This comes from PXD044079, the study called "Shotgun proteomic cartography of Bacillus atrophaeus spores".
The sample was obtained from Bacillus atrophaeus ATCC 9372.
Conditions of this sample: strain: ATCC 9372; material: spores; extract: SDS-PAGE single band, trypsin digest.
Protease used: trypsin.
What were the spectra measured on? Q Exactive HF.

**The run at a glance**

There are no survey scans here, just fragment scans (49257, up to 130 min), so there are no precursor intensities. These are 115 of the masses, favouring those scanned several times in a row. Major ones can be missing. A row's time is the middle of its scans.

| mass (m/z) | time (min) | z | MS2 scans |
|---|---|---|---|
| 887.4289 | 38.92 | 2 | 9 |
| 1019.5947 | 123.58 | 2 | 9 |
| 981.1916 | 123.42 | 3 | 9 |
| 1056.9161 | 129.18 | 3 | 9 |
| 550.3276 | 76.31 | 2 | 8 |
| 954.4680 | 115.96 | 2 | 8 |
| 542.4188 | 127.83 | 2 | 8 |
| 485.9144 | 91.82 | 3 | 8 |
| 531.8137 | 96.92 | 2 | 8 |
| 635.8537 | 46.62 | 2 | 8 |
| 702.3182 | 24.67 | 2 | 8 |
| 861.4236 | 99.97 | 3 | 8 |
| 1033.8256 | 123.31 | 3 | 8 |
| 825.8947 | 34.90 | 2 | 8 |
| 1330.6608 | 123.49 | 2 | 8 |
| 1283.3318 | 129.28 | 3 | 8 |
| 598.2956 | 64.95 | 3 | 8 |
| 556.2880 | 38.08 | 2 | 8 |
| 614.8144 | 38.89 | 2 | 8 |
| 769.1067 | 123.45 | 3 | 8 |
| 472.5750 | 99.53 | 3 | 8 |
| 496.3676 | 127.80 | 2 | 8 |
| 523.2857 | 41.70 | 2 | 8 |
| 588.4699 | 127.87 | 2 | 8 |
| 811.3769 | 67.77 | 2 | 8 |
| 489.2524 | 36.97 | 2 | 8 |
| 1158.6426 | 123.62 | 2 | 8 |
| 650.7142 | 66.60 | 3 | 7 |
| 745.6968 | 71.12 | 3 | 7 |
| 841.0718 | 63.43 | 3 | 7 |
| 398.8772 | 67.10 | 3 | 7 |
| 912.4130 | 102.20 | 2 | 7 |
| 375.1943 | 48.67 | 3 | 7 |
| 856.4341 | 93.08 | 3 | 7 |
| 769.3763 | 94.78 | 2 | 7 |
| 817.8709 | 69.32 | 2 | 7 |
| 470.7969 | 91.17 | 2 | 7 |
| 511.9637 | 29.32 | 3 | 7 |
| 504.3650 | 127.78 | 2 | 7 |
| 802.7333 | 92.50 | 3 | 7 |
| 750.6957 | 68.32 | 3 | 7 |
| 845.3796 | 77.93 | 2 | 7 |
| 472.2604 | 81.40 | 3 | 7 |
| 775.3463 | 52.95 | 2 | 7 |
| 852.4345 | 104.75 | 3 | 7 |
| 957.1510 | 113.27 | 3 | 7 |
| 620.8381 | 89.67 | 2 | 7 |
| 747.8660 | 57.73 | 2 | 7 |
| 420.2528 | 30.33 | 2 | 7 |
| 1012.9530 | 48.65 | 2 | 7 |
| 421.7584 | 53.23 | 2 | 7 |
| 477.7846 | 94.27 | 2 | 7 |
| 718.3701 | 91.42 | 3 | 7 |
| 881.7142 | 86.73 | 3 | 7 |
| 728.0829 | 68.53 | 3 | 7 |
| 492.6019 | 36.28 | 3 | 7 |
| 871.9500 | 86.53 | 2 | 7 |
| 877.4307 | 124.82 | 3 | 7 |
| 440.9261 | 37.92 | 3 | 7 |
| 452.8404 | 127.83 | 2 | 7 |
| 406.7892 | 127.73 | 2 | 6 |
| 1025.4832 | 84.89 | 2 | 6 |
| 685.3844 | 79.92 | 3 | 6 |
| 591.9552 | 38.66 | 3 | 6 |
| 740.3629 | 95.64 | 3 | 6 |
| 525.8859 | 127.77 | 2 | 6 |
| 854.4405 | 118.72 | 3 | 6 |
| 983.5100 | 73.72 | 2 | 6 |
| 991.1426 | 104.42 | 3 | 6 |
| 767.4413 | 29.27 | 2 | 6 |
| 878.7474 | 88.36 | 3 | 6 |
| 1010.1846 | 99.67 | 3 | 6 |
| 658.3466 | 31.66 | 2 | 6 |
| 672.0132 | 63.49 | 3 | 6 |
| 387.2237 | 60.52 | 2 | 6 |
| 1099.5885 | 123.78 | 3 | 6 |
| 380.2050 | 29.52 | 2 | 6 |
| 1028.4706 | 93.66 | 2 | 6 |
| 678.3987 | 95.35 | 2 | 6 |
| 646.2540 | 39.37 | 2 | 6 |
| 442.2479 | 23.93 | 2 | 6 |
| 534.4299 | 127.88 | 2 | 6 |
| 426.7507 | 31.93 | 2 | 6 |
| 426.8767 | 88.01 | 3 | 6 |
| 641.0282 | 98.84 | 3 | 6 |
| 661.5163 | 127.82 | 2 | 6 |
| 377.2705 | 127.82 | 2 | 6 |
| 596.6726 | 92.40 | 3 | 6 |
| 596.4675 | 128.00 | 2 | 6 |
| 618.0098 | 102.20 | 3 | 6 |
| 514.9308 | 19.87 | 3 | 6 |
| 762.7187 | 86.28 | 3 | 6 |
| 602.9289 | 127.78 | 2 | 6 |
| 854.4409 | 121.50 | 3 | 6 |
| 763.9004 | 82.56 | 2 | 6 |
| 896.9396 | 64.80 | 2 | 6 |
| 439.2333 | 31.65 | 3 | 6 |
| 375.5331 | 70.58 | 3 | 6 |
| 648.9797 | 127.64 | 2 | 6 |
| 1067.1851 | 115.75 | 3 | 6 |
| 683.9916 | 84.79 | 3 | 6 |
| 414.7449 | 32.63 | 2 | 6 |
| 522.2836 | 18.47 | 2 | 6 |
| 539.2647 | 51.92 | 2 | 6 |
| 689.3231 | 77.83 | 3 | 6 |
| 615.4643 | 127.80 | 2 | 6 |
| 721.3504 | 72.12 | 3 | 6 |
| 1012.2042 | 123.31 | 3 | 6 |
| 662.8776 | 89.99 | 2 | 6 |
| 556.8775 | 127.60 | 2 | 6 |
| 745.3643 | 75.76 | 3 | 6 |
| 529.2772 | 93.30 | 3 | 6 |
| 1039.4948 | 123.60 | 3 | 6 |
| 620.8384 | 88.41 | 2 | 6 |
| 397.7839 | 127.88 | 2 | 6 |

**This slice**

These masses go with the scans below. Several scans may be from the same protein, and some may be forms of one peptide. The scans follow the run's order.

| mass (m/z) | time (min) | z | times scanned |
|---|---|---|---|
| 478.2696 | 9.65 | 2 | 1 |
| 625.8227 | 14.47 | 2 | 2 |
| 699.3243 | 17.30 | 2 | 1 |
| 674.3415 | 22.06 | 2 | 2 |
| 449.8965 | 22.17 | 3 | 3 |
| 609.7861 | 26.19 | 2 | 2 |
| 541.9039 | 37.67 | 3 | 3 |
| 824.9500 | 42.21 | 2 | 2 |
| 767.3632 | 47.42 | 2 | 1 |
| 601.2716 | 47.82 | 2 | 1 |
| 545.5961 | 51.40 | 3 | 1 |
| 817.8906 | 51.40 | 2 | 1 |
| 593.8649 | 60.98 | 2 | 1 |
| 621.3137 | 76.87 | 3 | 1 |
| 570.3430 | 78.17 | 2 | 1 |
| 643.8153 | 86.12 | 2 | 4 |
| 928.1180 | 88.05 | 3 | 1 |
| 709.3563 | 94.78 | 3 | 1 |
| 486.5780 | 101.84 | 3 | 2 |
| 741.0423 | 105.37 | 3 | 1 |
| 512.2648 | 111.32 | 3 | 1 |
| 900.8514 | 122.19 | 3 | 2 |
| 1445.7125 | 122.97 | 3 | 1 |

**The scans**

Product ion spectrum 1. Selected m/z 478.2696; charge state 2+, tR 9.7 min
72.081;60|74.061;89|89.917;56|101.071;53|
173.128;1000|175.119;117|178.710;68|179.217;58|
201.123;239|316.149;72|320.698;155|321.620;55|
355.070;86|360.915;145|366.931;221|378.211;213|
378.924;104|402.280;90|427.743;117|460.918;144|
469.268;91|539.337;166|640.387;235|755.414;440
Plausible peptides:
#1 TVDTHVKR (almost certain)
Peak identities: 173.128 [a2], 755.414 [y6], 201.123 [b2], 640.387 [y5], 378.211 [y6++], 539.337 [y4], 320.698 [y5++], 175.119 [y1], 427.743 [y7++], 469.268 [prec-H2O++], 402.280 [y3], 74.061 [a1], 316.149 [b3], 72.081 [imm. V]

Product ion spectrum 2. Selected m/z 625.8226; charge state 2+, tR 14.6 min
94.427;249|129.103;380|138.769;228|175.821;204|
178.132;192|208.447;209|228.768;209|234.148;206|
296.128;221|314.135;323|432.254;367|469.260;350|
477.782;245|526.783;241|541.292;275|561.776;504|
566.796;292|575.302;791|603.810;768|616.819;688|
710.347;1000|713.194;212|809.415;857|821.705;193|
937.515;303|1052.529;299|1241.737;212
Plausible peptides:
#1 TPDKVYDREK (almost certain)
Peak identities: 710.347 [y5], 809.415 [y6], 575.302 [y9++], 616.819 [prec-H2O++], 129.103 [y1-H2O], 432.254 [y3], 469.260 [y7++], 314.135 [b3], 937.515 [y7], 1052.529 [y8], 566.796 [y9-NH3++], 541.292 [b5], 296.128 [b3-H2O]

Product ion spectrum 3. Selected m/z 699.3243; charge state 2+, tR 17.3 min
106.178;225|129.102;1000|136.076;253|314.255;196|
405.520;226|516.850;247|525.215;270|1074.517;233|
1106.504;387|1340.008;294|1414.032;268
Plausible peptides:
#1 KYKEEYYSC(+57.02)K (about even)
Peak identities: 129.102 [y1-H2O], 1106.504 [y8], 136.076 [imm. Y]

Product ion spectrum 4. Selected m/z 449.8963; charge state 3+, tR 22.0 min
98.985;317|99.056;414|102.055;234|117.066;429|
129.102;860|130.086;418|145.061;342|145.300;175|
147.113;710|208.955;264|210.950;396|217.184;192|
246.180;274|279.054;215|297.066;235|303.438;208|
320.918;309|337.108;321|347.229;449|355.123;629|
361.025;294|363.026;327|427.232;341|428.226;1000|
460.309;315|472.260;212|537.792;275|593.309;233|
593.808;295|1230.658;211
Plausible peptides:
#1 GSENKEDQITVK (almost certain)
Peak identities: 129.102 [y1-H2O], 147.113 [y1], 347.229 [y3], 117.066 [a2], 130.086 [y1-NH3], 145.061 [b2], 460.309 [y4], 593.808 [y10-NH3++], 537.792 [y9++], 246.180 [y2], 102.055 [imm. E], 593.309 [y10-H2O++], 472.260 [y8-NH3++]

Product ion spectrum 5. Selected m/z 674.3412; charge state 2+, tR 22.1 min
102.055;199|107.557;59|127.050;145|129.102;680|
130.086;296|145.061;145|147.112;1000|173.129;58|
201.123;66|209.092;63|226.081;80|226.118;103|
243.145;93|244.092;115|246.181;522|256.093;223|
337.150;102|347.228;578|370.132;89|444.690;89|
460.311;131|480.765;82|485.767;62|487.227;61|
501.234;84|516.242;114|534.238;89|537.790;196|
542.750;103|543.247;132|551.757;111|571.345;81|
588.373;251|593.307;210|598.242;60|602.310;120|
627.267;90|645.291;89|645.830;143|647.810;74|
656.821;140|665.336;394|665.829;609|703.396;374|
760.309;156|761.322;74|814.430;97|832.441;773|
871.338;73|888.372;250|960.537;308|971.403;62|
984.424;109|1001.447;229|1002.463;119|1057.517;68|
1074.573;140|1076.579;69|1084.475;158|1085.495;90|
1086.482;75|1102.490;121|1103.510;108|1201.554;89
Same neutral mass as scan 4, in a different charge state and at about the same time. Recurring here: scan 4's b2, y1, y2, y3, y4 and y9++.
Plausible peptides:
#1 GSENKEDQITVK (almost certain)
Peak identities: 147.112 [y1], 832.441 [y7], 129.102 [y1-H2O], 665.829 [prec-NH3++], 347.228 [y3], 246.181 [y2], 665.336 [prec-H2O++], 703.396 [y6], 960.537 [y8], 130.086 [y1-NH3], 588.373 [y5], 888.372 [b8], 1001.447 [b9], 256.093 [b3-H2O], 593.307 [y10-H2O++], 102.055 [imm. E], 537.790 [y9++], 1084.475 [b10-H2O], 760.309 [b7], 127.050 [b2-H2O], 145.061 [b2], 645.830 [y11++], 1074.573 [y9], 543.247 [b10-NH3++], 460.311 [y4], 1102.490 [b10], 602.310 [y10++], 244.092 [int(EN)], 516.242 [b5], 551.757 [b10++], 984.424 [b9-NH3], 542.750 [b10-H2O++], 814.430 [y7-H2O], 243.145 [int(NK)], 627.267 [b6-H2O], 1085.495 [b10-NH3], 444.690 [b8++], 645.291 [b6], 1201.554 [b11], 370.132 [b4-H2O], 501.234 [b9++], 480.765 [y8++], 571.345 [y5-NH3], 226.081 [int(EN-H2O)], 871.338 [b8-NH3], 201.123 [int(TV)], 173.129 [int(TV-CO)]

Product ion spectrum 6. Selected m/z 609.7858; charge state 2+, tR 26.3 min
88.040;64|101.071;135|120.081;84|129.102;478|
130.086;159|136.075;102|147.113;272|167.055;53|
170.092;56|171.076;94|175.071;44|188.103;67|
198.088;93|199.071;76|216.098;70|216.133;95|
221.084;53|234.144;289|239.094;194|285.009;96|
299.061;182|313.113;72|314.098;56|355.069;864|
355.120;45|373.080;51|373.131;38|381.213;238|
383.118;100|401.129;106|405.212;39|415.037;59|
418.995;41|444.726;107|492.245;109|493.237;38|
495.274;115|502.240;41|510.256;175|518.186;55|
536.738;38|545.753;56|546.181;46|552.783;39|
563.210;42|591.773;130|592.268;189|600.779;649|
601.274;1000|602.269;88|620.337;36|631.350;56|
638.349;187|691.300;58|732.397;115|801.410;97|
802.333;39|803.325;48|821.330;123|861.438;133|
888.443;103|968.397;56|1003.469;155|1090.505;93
Plausible peptides:
#1 QSDSYKEFSK (almost certain)
Peak identities: 601.274 [prec-NH3++], 600.779 [prec-H2O++], 129.102 [y1-H2O], 234.144 [y2], 147.113 [y1], 381.213 [y3], 638.349 [y5], 510.256 [y4], 130.086 [y1-NH3], 1003.469 [y8], 101.071 [a1], 821.330 [b7-NH3], 492.245 [y4-H2O], 444.726 [y7++], 401.129 [b4-NH3], 888.443 [y7], 136.075 [imm. Y], 801.410 [y6], 216.133 [y2-H2O], 1090.505 [y9], 198.088 [b2-H2O], 120.081 [imm. F], 199.071 [b2-NH3], 313.113 [b3-H2O], 216.098 [b2], 188.103 [a2], 88.040 [imm. D], 691.300 [b6-H2O], 968.397 [b8-NH3], 545.753 [y9++], 314.098 [b3-NH3], 563.210 [b5-H2O], 502.240 [y8++], 405.212 [int(KEF)], 620.337 [y5-H2O]

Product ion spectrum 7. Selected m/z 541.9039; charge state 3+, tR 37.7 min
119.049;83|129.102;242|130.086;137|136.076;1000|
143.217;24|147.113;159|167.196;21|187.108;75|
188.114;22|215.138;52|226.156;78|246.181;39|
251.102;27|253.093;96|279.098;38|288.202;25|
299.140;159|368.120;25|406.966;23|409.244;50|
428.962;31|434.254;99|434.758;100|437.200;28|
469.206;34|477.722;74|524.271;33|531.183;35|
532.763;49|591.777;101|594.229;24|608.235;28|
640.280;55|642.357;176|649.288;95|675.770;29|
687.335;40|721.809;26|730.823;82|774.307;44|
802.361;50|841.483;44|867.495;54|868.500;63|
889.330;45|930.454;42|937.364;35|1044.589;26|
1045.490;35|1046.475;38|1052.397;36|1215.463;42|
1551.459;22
Plausible peptides:
#1 YYDHDKDYDYVK (almost certain)
Peak identities: 136.076 [imm. Y], 129.102 [y1-H2O], 147.113 [y1], 299.140 [a2], 130.086 [y1-NH3], 591.777 [y9++], 253.093 [int(DH)], 649.288 [y10++], 730.823 [y11++], 640.280 [y10-H2O++], 409.244 [y3], 802.361 [y6], 930.454 [y7], 1215.463 [b9], 687.335 [y5], 246.181 [y2], 279.098 [int(YD)], 531.183 [int(YDHD)], 1045.490 [y8], 937.364 [b7], 524.271 [y4], 608.235 [b9++], 251.102 [int(YD-CO)], 721.809 [y11-H2O++], 368.120 [int(DHD)]

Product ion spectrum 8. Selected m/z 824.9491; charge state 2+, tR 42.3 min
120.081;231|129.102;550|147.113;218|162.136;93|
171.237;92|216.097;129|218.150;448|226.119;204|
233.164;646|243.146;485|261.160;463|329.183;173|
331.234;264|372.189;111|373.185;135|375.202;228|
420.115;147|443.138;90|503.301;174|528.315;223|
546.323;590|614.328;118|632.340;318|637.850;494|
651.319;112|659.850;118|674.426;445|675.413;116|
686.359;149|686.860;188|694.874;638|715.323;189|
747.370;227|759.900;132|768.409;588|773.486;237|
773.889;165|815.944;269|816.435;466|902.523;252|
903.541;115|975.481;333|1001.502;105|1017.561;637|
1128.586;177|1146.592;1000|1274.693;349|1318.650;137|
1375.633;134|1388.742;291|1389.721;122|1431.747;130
Plausible peptides:
#1 IFNKEDEVKSQLAK (almost certain)
Peak identities: 1146.592 [y10], 233.164 [a2], 694.874 [y12++], 1017.561 [y9], 546.323 [y5], 768.409 [y13++], 129.102 [y1-H2O], 637.850 [y11++], 243.146 [b2-H2O], 816.435 [prec-NH3++], 261.160 [b2], 218.150 [y2], 674.426 [y6], 1274.693 [y11], 975.481 [b8], 632.340 [b5], 1388.742 [y12], 815.944 [prec-H2O++], 331.234 [y3], 902.523 [y8], 773.486 [y7], 120.081 [imm. F], 375.202 [b3], 747.370 [b6], 528.315 [y5-H2O], 147.113 [y1], 686.860 [y12-NH3++ 13C], 1128.586 [y10-H2O], 503.301 [b4], 329.183 [int(SQL)], 686.359 [y12-NH3++], 1318.650 [b11], 759.900 [y13-NH3++], 1431.747 [b12], 216.097 [int(SQ)], 614.328 [b5-H2O], 651.319 [b11-NH3++], 372.189 [int(NKE)]

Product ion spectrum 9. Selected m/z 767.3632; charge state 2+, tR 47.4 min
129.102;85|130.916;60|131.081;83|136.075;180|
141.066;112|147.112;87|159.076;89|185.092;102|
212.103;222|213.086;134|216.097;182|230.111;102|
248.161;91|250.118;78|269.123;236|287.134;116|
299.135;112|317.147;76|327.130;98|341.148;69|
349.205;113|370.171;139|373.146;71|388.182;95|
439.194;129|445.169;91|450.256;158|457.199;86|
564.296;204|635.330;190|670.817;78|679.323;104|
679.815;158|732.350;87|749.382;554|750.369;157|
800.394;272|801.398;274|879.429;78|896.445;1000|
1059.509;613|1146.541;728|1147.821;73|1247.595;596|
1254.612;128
Plausible peptides:
#1 ASQTSYFNANTTTK (almost certain)
Peak identities: 896.445 [y8], 1146.541 [y10], 1059.509 [y9], 1247.595 [y11], 749.382 [y7], 269.123 [b3-H2O], 212.103 [int(QT-H2O)], 564.296 [y5], 635.330 [y6], 216.097 [int(SQ)], 136.075 [imm. Y], 679.815 [y12-NH3++], 450.256 [y4], 370.171 [b4-H2O], 287.134 [b3], 349.205 [y3], 141.066 [b2-H2O], 299.135 [int(SQT-H2O)], 679.323 [y12-H2O++], 230.111 [int(QT)], 388.182 [b4], 248.161 [y2], 159.076 [b2], 732.350 [y7-NH3], 147.112 [y1], 457.199 [b5-H2O], 129.102 [y1-H2O], 131.081 [a2], 879.429 [y8-NH3], 317.147 [int(SQT)]

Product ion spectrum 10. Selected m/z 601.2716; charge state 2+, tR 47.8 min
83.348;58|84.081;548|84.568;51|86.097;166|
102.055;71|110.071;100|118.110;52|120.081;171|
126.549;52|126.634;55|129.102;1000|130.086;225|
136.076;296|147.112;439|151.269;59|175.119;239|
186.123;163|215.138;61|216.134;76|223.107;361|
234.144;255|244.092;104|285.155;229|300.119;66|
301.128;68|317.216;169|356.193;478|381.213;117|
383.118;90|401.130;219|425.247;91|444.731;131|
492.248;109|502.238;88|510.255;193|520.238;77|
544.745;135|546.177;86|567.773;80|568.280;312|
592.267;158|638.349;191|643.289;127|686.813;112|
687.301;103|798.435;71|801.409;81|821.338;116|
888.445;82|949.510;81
Relative to scan 6, this peptide measures about 17.03 Da lighter. Shared peaks include that scan's y1, y2, y3, y4, y5, y6, y7 and y8++.
Plausible peptides:
#1 (-17.03)-QSDSYKEFSK (almost certain)
Peak identities: 129.102 [y1-H2O], 84.081 [imm. K-NH3], 147.112 [y1], 136.076 [imm. Y], 234.144 [y2], 130.086 [y1-NH3], 401.130 [b4], 510.255 [y4], 638.349 [y5], 120.081 [imm. F], 592.267 [prec-H2O++], 381.213 [y3], 821.338 [b7], 492.248 [y4-H2O], 383.118 [b4-H2O], 502.238 [y8++], 546.177 [b5-H2O], 888.445 [y7], 801.409 [y6], 216.134 [y2-H2O], 102.055 [imm. E]

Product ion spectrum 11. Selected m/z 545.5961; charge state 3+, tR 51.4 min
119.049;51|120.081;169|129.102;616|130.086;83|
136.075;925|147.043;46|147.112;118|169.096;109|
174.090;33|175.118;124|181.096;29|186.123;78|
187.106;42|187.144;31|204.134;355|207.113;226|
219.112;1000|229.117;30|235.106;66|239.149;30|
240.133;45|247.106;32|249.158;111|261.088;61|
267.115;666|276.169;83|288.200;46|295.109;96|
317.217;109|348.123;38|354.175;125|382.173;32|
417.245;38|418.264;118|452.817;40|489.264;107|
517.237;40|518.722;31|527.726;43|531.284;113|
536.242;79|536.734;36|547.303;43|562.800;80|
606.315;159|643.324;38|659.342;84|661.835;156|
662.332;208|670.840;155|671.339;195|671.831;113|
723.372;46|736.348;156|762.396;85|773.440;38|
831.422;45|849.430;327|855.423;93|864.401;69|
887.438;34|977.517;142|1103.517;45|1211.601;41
Plausible peptides:
#1 YMESFKSNTETIGK (almost certain)
Peak identities: 136.075 [imm. Y], 267.115 [a2], 129.102 [y1-H2O], 204.134 [y2], 849.430 [y8], 207.113 [int(SF-CO)], 662.332 [y12-NH3++], 671.339 [y12++ 13C], 120.081 [imm. F], 606.315 [y11++], 736.348 [y13++], 661.835 [y12-H2O++], 670.840 [y12++], 977.517 [y9], 147.112 [y1], 418.264 [y4], 317.217 [y3], 489.264 [y9++], 295.109 [b2], 762.396 [y7], 130.086 [y1-NH3], 276.169 [int(FK)], 562.800 [y10++], 186.123 [y2-H2O], 235.106 [int(SF)], 261.088 [int(ME)], 831.422 [y8-H2O], 547.303 [y5], 187.106 [y2-NH3], 348.123 [int(MES)]
Probable second peptide in the scan: LYQKSEDIQNELR (3+, m/z 545.95): 175.118 [y1], 288.200 [y2], 417.245 [y3], 531.284 [y4], 659.342 [y5], 864.401 [b7]

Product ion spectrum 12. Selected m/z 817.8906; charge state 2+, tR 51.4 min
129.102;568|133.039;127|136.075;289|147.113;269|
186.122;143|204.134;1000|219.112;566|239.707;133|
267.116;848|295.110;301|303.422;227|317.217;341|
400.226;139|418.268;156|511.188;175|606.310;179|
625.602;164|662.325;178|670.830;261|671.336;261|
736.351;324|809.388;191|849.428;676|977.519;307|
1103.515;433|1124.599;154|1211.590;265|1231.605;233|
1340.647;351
The same neutral mass as scan 11, in a different charge state and at about the same time. The peaks in common include scan 11's y2, y3, y4, y8, y9, y11++, y12++ and y13++.
Plausible peptides:
#1 YMESFKSNTETIGK (almost certain)
Peak identities: 204.134 [y2], 267.116 [a2], 849.428 [y8], 129.102 [y1-H2O], 1340.647 [y12], 317.217 [y3], 736.351 [y13++], 977.519 [y9], 295.110 [b2], 136.075 [imm. Y], 147.113 [y1], 671.336 [y12++ 13C], 670.830 [y12++], 809.388 [prec-NH3++], 606.310 [y11++], 662.325 [y12-NH3++], 511.188 [b4], 418.268 [y4], 1124.599 [y10], 186.122 [y2-H2O]

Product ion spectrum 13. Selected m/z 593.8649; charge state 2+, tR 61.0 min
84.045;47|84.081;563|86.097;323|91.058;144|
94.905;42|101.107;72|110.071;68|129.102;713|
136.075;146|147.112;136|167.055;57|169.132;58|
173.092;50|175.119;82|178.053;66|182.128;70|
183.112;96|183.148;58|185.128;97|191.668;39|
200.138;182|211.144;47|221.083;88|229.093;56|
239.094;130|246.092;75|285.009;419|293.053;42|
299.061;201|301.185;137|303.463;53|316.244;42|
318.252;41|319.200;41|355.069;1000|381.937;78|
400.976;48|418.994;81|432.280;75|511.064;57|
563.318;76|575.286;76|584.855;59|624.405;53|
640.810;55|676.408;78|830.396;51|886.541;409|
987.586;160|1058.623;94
Plausible peptides:
#1 KATPIIMLTAK (almost certain)
Peak identities: 129.102 [y1-H2O], 84.081 [imm. K-NH3], 886.541 [y8], 86.097 [imm. L/I], 200.138 [b2], 987.586 [y9], 301.185 [b3], 147.112 [y1], 183.112 [b2-NH3], 1058.623 [y10], 676.408 [y6], 563.318 [y5], 432.280 [y4], 101.107 [a1], 182.128 [b2-H2O], 584.855 [prec-H2O++], 624.405 [b6], 319.200 [y3]

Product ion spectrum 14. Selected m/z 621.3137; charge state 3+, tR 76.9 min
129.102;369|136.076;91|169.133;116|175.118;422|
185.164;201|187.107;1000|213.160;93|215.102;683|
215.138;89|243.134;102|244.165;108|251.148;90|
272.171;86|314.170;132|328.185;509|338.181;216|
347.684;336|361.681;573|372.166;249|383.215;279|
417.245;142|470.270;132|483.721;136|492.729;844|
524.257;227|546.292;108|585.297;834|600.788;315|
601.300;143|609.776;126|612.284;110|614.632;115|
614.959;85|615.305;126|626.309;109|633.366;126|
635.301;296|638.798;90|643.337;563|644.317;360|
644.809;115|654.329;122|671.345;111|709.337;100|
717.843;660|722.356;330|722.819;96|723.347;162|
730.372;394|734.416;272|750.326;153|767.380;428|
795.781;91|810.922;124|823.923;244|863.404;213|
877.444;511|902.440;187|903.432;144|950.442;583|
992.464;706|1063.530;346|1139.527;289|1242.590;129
Plausible peptides:
#1 DVLVFSHLSIDHDAHR at M+1 (highly likely)
Peak identities: 187.107 [a2], 215.102 [b2], 717.843 [y12++], 950.442 [y8], 643.337 [b6-H2O], 328.185 [b3], 767.380 [y13++], 175.118 [y1], 644.317 [y11++], 1063.530 [y9], 600.788 [y10++], 635.301 [y5], 383.215 [y3], 372.166 [int(FSH)], 823.923 [y14++], 338.181 [int(SHL)], 863.404 [y7], 185.164 [int(VL-CO)], 750.326 [y6], 615.305 [prec-NH3+++], 709.337 [y12-NH3++], 213.160 [int(VL)], 251.148 [int(HL)]

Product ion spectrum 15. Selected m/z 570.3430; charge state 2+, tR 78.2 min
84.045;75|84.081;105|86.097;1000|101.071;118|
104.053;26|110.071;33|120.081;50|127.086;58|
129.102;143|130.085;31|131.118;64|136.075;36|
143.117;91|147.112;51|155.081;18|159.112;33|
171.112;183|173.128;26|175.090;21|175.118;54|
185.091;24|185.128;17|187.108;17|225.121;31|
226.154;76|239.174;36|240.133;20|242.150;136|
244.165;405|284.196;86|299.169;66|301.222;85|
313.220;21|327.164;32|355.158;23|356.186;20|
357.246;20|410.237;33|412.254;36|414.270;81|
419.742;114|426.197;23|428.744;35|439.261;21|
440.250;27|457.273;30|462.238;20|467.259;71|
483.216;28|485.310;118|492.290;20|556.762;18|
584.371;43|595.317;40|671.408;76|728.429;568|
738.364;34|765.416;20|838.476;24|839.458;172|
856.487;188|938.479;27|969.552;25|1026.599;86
Plausible peptides:
#1 LGLQGSVAGLPK (almost certain)
Peak identities: 86.097 [imm. L/I], 728.429 [y8], 244.165 [y2], 856.487 [y9], 171.112 [b2], 839.458 [y9-NH3], 129.102 [y1-H2O], 242.150 [int(LQ)], 101.071 [imm. Q], 485.310 [y5], 419.742 [y9-H2O++], 84.081 [imm. K-NH3], 143.117 [a2], 1026.599 [y11], 284.196 [b3], 414.270 [y4], 671.408 [y7], 226.154 [y2-H2O], 84.045 [imm. Q-NH3], 299.169 [int(GLQ)], 147.112 [y1], 584.371 [y6], 412.254 [b4], 428.744 [y9++], 159.112 [int(SV-CO)], 130.085 [y1-NH3], 838.476 [y9-H2O], 357.246 [y3], 765.416 [b9-H2O], 187.108 [int(SV)]

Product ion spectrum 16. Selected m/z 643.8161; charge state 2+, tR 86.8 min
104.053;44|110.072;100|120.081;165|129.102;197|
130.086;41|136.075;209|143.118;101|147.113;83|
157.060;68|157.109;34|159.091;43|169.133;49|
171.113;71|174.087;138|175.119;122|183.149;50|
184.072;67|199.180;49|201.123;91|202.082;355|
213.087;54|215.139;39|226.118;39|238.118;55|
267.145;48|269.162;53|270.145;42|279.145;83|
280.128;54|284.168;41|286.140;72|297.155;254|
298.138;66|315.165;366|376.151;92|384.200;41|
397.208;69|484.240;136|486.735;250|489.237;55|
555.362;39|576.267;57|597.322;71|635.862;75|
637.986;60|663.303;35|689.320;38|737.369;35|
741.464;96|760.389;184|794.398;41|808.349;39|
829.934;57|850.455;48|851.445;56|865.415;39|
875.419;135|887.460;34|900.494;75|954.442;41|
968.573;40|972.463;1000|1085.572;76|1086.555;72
Plausible peptides:
#1 NSLPDYLSSYK (almost certain)
Peak identities: 972.463 [y8], 315.165 [b3], 202.082 [b2], 297.155 [b3-H2O], 486.735 [y8++], 136.075 [imm. Y], 129.102 [y1-H2O], 760.389 [y6], 174.087 [a2], 484.240 [y4], 875.419 [y7], 376.151 [int(PDY)], 201.123 [int(SL)], 147.113 [y1], 597.322 [y5], 397.208 [y3], 184.072 [b2-H2O], 298.138 [b3-NH3], 576.267 [int(PDYLS)], 489.237 [int(LPDY)], 213.087 [int(PD)], 130.086 [y1-NH3]

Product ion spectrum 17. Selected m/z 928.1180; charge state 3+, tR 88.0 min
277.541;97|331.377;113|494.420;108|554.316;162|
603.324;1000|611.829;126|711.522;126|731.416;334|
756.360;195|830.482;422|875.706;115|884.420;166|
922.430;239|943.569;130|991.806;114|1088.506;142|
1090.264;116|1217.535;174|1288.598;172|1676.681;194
Plausible peptides:
#1 GEEANRVQGFEAGTDDYIVKPFSPR (highly likely)
Peak identities: 603.324 [y5], 830.482 [y7], 731.416 [y6], 922.430 [prec-NH3+++], 756.360 [b7], 1217.535 [b11], 1288.598 [b12], 884.420 [b8], 1088.506 [b10], 943.569 [y8]

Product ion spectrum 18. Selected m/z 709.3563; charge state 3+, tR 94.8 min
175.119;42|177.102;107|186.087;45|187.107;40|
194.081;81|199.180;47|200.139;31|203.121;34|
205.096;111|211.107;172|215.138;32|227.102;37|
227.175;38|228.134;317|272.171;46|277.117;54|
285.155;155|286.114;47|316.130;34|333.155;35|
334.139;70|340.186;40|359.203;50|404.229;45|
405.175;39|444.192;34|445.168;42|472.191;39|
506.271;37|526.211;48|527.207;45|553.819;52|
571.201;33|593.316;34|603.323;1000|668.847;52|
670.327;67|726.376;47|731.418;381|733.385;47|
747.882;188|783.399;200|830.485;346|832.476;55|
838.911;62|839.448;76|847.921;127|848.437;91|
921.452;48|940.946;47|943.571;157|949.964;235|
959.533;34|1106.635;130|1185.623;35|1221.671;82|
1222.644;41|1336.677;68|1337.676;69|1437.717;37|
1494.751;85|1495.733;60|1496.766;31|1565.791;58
Compared with scan 17, the neutral mass is about 656.29 Da lighter. The peaks in common include that scan's y5, y6, y7 and y8. Moved by the same mass: scan 17's b8 to 228.134 (b2 here).
Plausible peptides:
#1 VQGFEAGTDDYIVKPFSPR (almost certain)
Peak identities: 603.323 [y5], 731.418 [y6], 830.485 [y7], 228.134 [b2], 949.964 [y17++], 783.399 [y14++], 747.882 [y13++], 211.107 [b2-NH3], 943.571 [y8], 285.155 [b3], 1106.635 [y9], 847.921 [y15++], 205.096 [int(GF)], 177.102 [int(GF-CO)], 1494.751 [y13], 334.139 [int(GFE)], 1337.676 [y11 13C], 1336.677 [y11], 838.911 [y15-H2O++], 1565.791 [y14], 277.117 [int(FE)], 668.847 [y11++], 553.819 [y9++], 359.203 [y3], 921.452 [y16++], 272.171 [y2], 186.087 [int(QG)], 175.119 [y1], 405.175 [int(GFEA)], 506.271 [y4], 333.155 [int(QGF)], 316.130 [int(GFE-H2O)], 200.139 [a2]

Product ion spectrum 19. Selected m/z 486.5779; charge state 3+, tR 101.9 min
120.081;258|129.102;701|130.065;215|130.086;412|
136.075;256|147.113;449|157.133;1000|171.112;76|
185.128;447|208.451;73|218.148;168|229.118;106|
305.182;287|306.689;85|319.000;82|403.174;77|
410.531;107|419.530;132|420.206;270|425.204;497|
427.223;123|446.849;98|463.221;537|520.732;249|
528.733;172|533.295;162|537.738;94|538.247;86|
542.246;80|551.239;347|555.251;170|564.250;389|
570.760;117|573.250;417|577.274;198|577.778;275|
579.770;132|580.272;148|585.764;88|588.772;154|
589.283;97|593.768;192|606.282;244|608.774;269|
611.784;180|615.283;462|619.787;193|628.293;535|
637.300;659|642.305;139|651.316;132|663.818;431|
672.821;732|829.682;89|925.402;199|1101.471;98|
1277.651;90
Plausible peptides:
#1 IAPTIYLDIDSAK, carrying a calcium ion in place of two protons (+37.947 Da) at an undetermined site (highly likely)
Peak identities: 157.133 [a2], 672.821 [y12++], 129.102 [y1-H2O], 637.300 [y11++], 628.293 [y11-H2O++], 425.204 [y11+++], 147.113 [y1], 185.128 [b2], 663.818 [y12-H2O++], 130.086 [y1-NH3], 305.182 [y3], 420.206 [y4], 136.075 [imm. Y], 218.148 [y2], 533.295 [y5], 588.772 [y10++], 580.272 [y10-NH3++], 579.770 [y10-H2O++], 229.118 [int(ID)], 538.247 [y9++], 403.174 [y4-NH3]

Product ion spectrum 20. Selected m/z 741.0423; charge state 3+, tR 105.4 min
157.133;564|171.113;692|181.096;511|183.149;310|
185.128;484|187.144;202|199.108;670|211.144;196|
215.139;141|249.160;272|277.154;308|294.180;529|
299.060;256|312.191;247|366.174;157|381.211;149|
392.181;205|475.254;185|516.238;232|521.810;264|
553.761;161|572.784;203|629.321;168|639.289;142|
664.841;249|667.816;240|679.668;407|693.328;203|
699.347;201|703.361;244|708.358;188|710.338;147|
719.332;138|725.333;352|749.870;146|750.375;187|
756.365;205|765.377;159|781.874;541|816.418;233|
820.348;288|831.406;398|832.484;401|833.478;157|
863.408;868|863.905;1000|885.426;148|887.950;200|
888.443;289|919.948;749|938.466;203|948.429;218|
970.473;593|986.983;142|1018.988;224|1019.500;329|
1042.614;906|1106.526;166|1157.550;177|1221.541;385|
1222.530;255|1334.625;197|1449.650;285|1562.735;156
Relative to scan 19, this peptide measures about 763.39 Da heavier. Shared peaks include scan 19's b2. Moved by the same mass, divided by the ion's charge: scan 19's y9++ to 919.948 (y15++ here), y10++ to 970.473 (y16++ here), y11++ to 1018.988 (y17++ here), y11+++ to 679.668 (y17+++ here).
Plausible peptides:
#1 IAPTIYLDIDSAKYM(+15.99)ESFK (almost certain)
Peak identities: 863.905 [y14++ 13C], 863.408 [y14++], 919.948 [y15++], 970.473 [y16++], 157.133 [a2], 781.874 [y13++], 294.180 [y2], 185.128 [b2], 679.668 [y17+++], 831.406 [y14-CH4SO++], 1221.541 [y10], 725.333 [y12++], 1019.500 [y8], 277.154 [y2-NH3], 820.348 [y6], 1449.650 [y12], 312.191 [int(PTI)], 703.361 [int(PTIYLD)], 667.816 [y11++], 1018.988 [y17++], 392.181 [int(YLD)], 693.328 [y12-CH4SO++], 938.466 [y16-CH4SO++], 887.950 [y15-CH4SO++], 1334.625 [y11], 750.375 [y13-CH4SO++ 13C], 475.254 [int(PTIY)], 1157.550 [y10-CH4SO], 1106.526 [y9], 553.761 [y9++], 1562.735 [y13], 381.211 [y3], 749.870 [y13-CH4SO++], 639.289 [y5-H2O]

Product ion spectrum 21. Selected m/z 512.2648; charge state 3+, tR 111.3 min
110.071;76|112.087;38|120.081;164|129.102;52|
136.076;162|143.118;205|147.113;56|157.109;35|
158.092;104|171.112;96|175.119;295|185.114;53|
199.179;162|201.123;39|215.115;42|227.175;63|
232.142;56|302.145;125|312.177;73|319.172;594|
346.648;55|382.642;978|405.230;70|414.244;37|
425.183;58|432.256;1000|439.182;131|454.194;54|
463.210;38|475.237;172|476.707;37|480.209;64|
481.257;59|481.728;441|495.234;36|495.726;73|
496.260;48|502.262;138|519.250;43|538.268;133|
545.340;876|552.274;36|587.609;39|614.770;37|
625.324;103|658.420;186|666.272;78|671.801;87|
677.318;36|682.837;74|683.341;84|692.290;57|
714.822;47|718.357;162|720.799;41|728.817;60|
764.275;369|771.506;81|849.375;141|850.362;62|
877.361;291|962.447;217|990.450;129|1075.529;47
Plausible peptides:
#1 VADLDPDLIIISGR + a calcium ion in place of two protons (+37.947 Da) (site open) (highly likely)
Peak identities: 432.256 [y4], 545.340 [y5], 319.172 [y3], 764.275 [b7], 175.119 [y1], 877.361 [b8], 962.447 [a9], 143.118 [a2], 658.420 [y6], 718.357 [y13++], 199.179 [int(LI-CO)], 990.450 [b9], 302.145 [y3-NH3], 158.092 [y1-NH3], 625.324 [y11++], 171.112 [b2], 683.341 [y12++ 13C], 771.506 [y7], 682.837 [y12++], 227.175 [int(LI)], 232.142 [y2], 215.115 [y2-NH3], 201.123 [int(IS)], 112.087 [imm. R-NH3], 414.244 [y4-H2O], 157.109 [y1-H2O]

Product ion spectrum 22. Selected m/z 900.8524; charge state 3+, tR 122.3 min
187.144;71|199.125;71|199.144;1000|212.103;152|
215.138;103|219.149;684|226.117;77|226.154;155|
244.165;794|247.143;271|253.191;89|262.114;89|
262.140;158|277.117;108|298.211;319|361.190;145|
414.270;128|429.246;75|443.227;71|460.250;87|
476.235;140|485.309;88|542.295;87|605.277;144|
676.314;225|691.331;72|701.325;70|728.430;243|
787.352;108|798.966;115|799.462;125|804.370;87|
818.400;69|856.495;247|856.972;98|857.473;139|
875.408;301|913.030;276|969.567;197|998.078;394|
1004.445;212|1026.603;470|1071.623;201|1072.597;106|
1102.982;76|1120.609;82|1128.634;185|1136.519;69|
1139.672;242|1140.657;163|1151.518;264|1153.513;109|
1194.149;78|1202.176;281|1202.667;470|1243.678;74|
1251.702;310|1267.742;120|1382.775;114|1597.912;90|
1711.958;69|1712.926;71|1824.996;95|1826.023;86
Compared with scan 15, this peptide measures about 1560.86 Da heavier. Recurring here: scan 15's y2, y4, y5, y8, y9 and y11.
Plausible peptides:
#1 VVVFNFGILDTLDKLGLQGSVAGLPK (almost certain)
Peak identities: 199.144 [b2], 244.165 [y2], 219.149 [int(VF-CO)], 1202.667 [y23++ 13C], 1026.603 [y11], 998.078 [y20++], 298.211 [b3], 1251.702 [y24++], 1202.176 [y23++], 913.030 [y18++], 247.143 [int(VF)], 856.495 [y9], 728.430 [y8], 1139.672 [y12], 1071.623 [y21++], 969.567 [y10], 1128.634 [y22++], 226.154 [y2-H2O], 857.473 [b16-H2O++], 414.270 [y4], 799.462 [y16++ 13C], 798.966 [y16++], 1382.775 [y14], 215.138 [int(TL)], 485.309 [y5], 542.295 [b5-NH3], 199.125 [y4-NH3++], 187.144 [int(TL-CO)], 1711.958 [y17]

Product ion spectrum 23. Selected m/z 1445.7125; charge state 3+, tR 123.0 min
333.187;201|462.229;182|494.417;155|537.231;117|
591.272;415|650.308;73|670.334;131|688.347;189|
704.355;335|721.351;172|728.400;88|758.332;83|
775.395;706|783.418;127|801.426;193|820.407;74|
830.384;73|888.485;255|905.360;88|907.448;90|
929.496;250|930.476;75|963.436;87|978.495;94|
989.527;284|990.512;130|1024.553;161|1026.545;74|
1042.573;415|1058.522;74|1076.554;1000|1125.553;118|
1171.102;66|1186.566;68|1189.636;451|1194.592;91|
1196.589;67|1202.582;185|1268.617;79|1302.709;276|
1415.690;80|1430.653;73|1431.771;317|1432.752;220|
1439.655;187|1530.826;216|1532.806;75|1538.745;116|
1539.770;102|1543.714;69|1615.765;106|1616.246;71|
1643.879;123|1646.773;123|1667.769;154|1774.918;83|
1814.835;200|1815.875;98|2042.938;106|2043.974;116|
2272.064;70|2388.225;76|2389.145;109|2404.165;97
Plausible peptides: not identified

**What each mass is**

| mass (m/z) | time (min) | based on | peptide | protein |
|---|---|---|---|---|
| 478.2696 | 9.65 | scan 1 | TVDTHVKR | Two-component response regulator (A0ABM5LYA2) |
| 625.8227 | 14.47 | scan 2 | TPDKVYDREK | Two-component response regulator (A0ABM5LYA2) |
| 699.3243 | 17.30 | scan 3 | KYKEEYYSC(+57.02)K (uncertain) | Spore coat protein C (A0ABM5LTD6), if the peptide is right |
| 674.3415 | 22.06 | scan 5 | GSENKEDQITVK | Iron-siderophore ABC transporter (Binding lipoprotein) (A0ABM5M4E2) |
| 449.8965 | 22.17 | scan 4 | GSENKEDQITVK | Iron-siderophore ABC transporter (Binding lipoprotein) (A0ABM5M4E2) |
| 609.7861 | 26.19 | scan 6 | QSDSYKEFSK | Iron-siderophore ABC transporter (Binding lipoprotein) (A0ABM5M4E2) |
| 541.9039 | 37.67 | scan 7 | YYDHDKDYDYVK | Spore coat protein C (A0ABM5LTD6) |
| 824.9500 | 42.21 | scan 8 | IFNKEDEVKSQLAK | Iron-siderophore ABC transporter (Binding lipoprotein) (A0ABM5M4E2) |
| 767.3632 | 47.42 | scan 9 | ASQTSYFNANTTTK | Two-component response regulator (A0ABM5LYA2) |
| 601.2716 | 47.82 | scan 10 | (-17.03)-QSDSYKEFSK | Iron-siderophore ABC transporter (Binding lipoprotein) (A0ABM5M4E2) |
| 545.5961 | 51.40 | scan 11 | YMESFKSNTETIGK | Iron-siderophore ABC transporter (Binding lipoprotein) (A0ABM5M4E2) |
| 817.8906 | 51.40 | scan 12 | YMESFKSNTETIGK | Iron-siderophore ABC transporter (Binding lipoprotein) (A0ABM5M4E2) |
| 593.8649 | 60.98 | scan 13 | KATPIIMLTAK | Two-component response regulator (A0ABM5LYA2) |
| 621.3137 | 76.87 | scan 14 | DVLVFSHLSIDHDAHR at M+1 | Two-component response regulator (A0ABM5LYA2) |
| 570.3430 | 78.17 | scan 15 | LGLQGSVAGLPK | Iron-siderophore ABC transporter (Binding lipoprotein) (A0ABM5M4E2) |
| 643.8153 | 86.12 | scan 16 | NSLPDYLSSYK | Iron-siderophore ABC transporter (Binding lipoprotein) (A0ABM5M4E2) |
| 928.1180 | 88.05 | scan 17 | GEEANRVQGFEAGTDDYIVKPFSPR | Two-component response regulator (A0ABM5LYA2) |
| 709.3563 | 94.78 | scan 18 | VQGFEAGTDDYIVKPFSPR | Two-component response regulator (A0ABM5LYA2) |
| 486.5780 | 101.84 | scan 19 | IAPTIYLDIDSAK with a calcium ion in place of two protons (+37.947 Da) (unlocalised) | Iron-siderophore ABC transporter (Binding lipoprotein) (A0ABM5M4E2) |
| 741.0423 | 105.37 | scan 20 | IAPTIYLDIDSAKYM(+15.99)ESFK | Iron-siderophore ABC transporter (Binding lipoprotein) (A0ABM5M4E2) |
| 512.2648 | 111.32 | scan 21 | VADLDPDLIIISGR plus a calcium ion in place of two protons (+37.947 Da), site not determined | Iron-siderophore ABC transporter (Binding lipoprotein) (A0ABM5M4E2) |
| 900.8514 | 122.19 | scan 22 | VVVFNFGILDTLDKLGLQGSVAGLPK | Iron-siderophore ABC transporter (Binding lipoprotein) (A0ABM5M4E2) |
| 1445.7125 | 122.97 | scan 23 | not assigned | - |

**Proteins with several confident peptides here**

- Scans 1, 2, 9, 13, 14, 17 and 18: 7 peptides of Two-component response regulator (BATR1942_09440, A0ABM5LYA2). These scans cover residues 76-111, 124-153, 177-186 and 202-209 of its 240 residues.
- Scans 4, 5, 6, 8, 10, 11, 12, 15, 16, 19, 20, 21 and 22: 10 peptides of Iron-siderophore ABC transporter (Binding lipoprotein) (BATR1942_20615, A0ABM5M4E2). These scans cover residues 29-40, 57-93 and 111-175 of its 317 residues.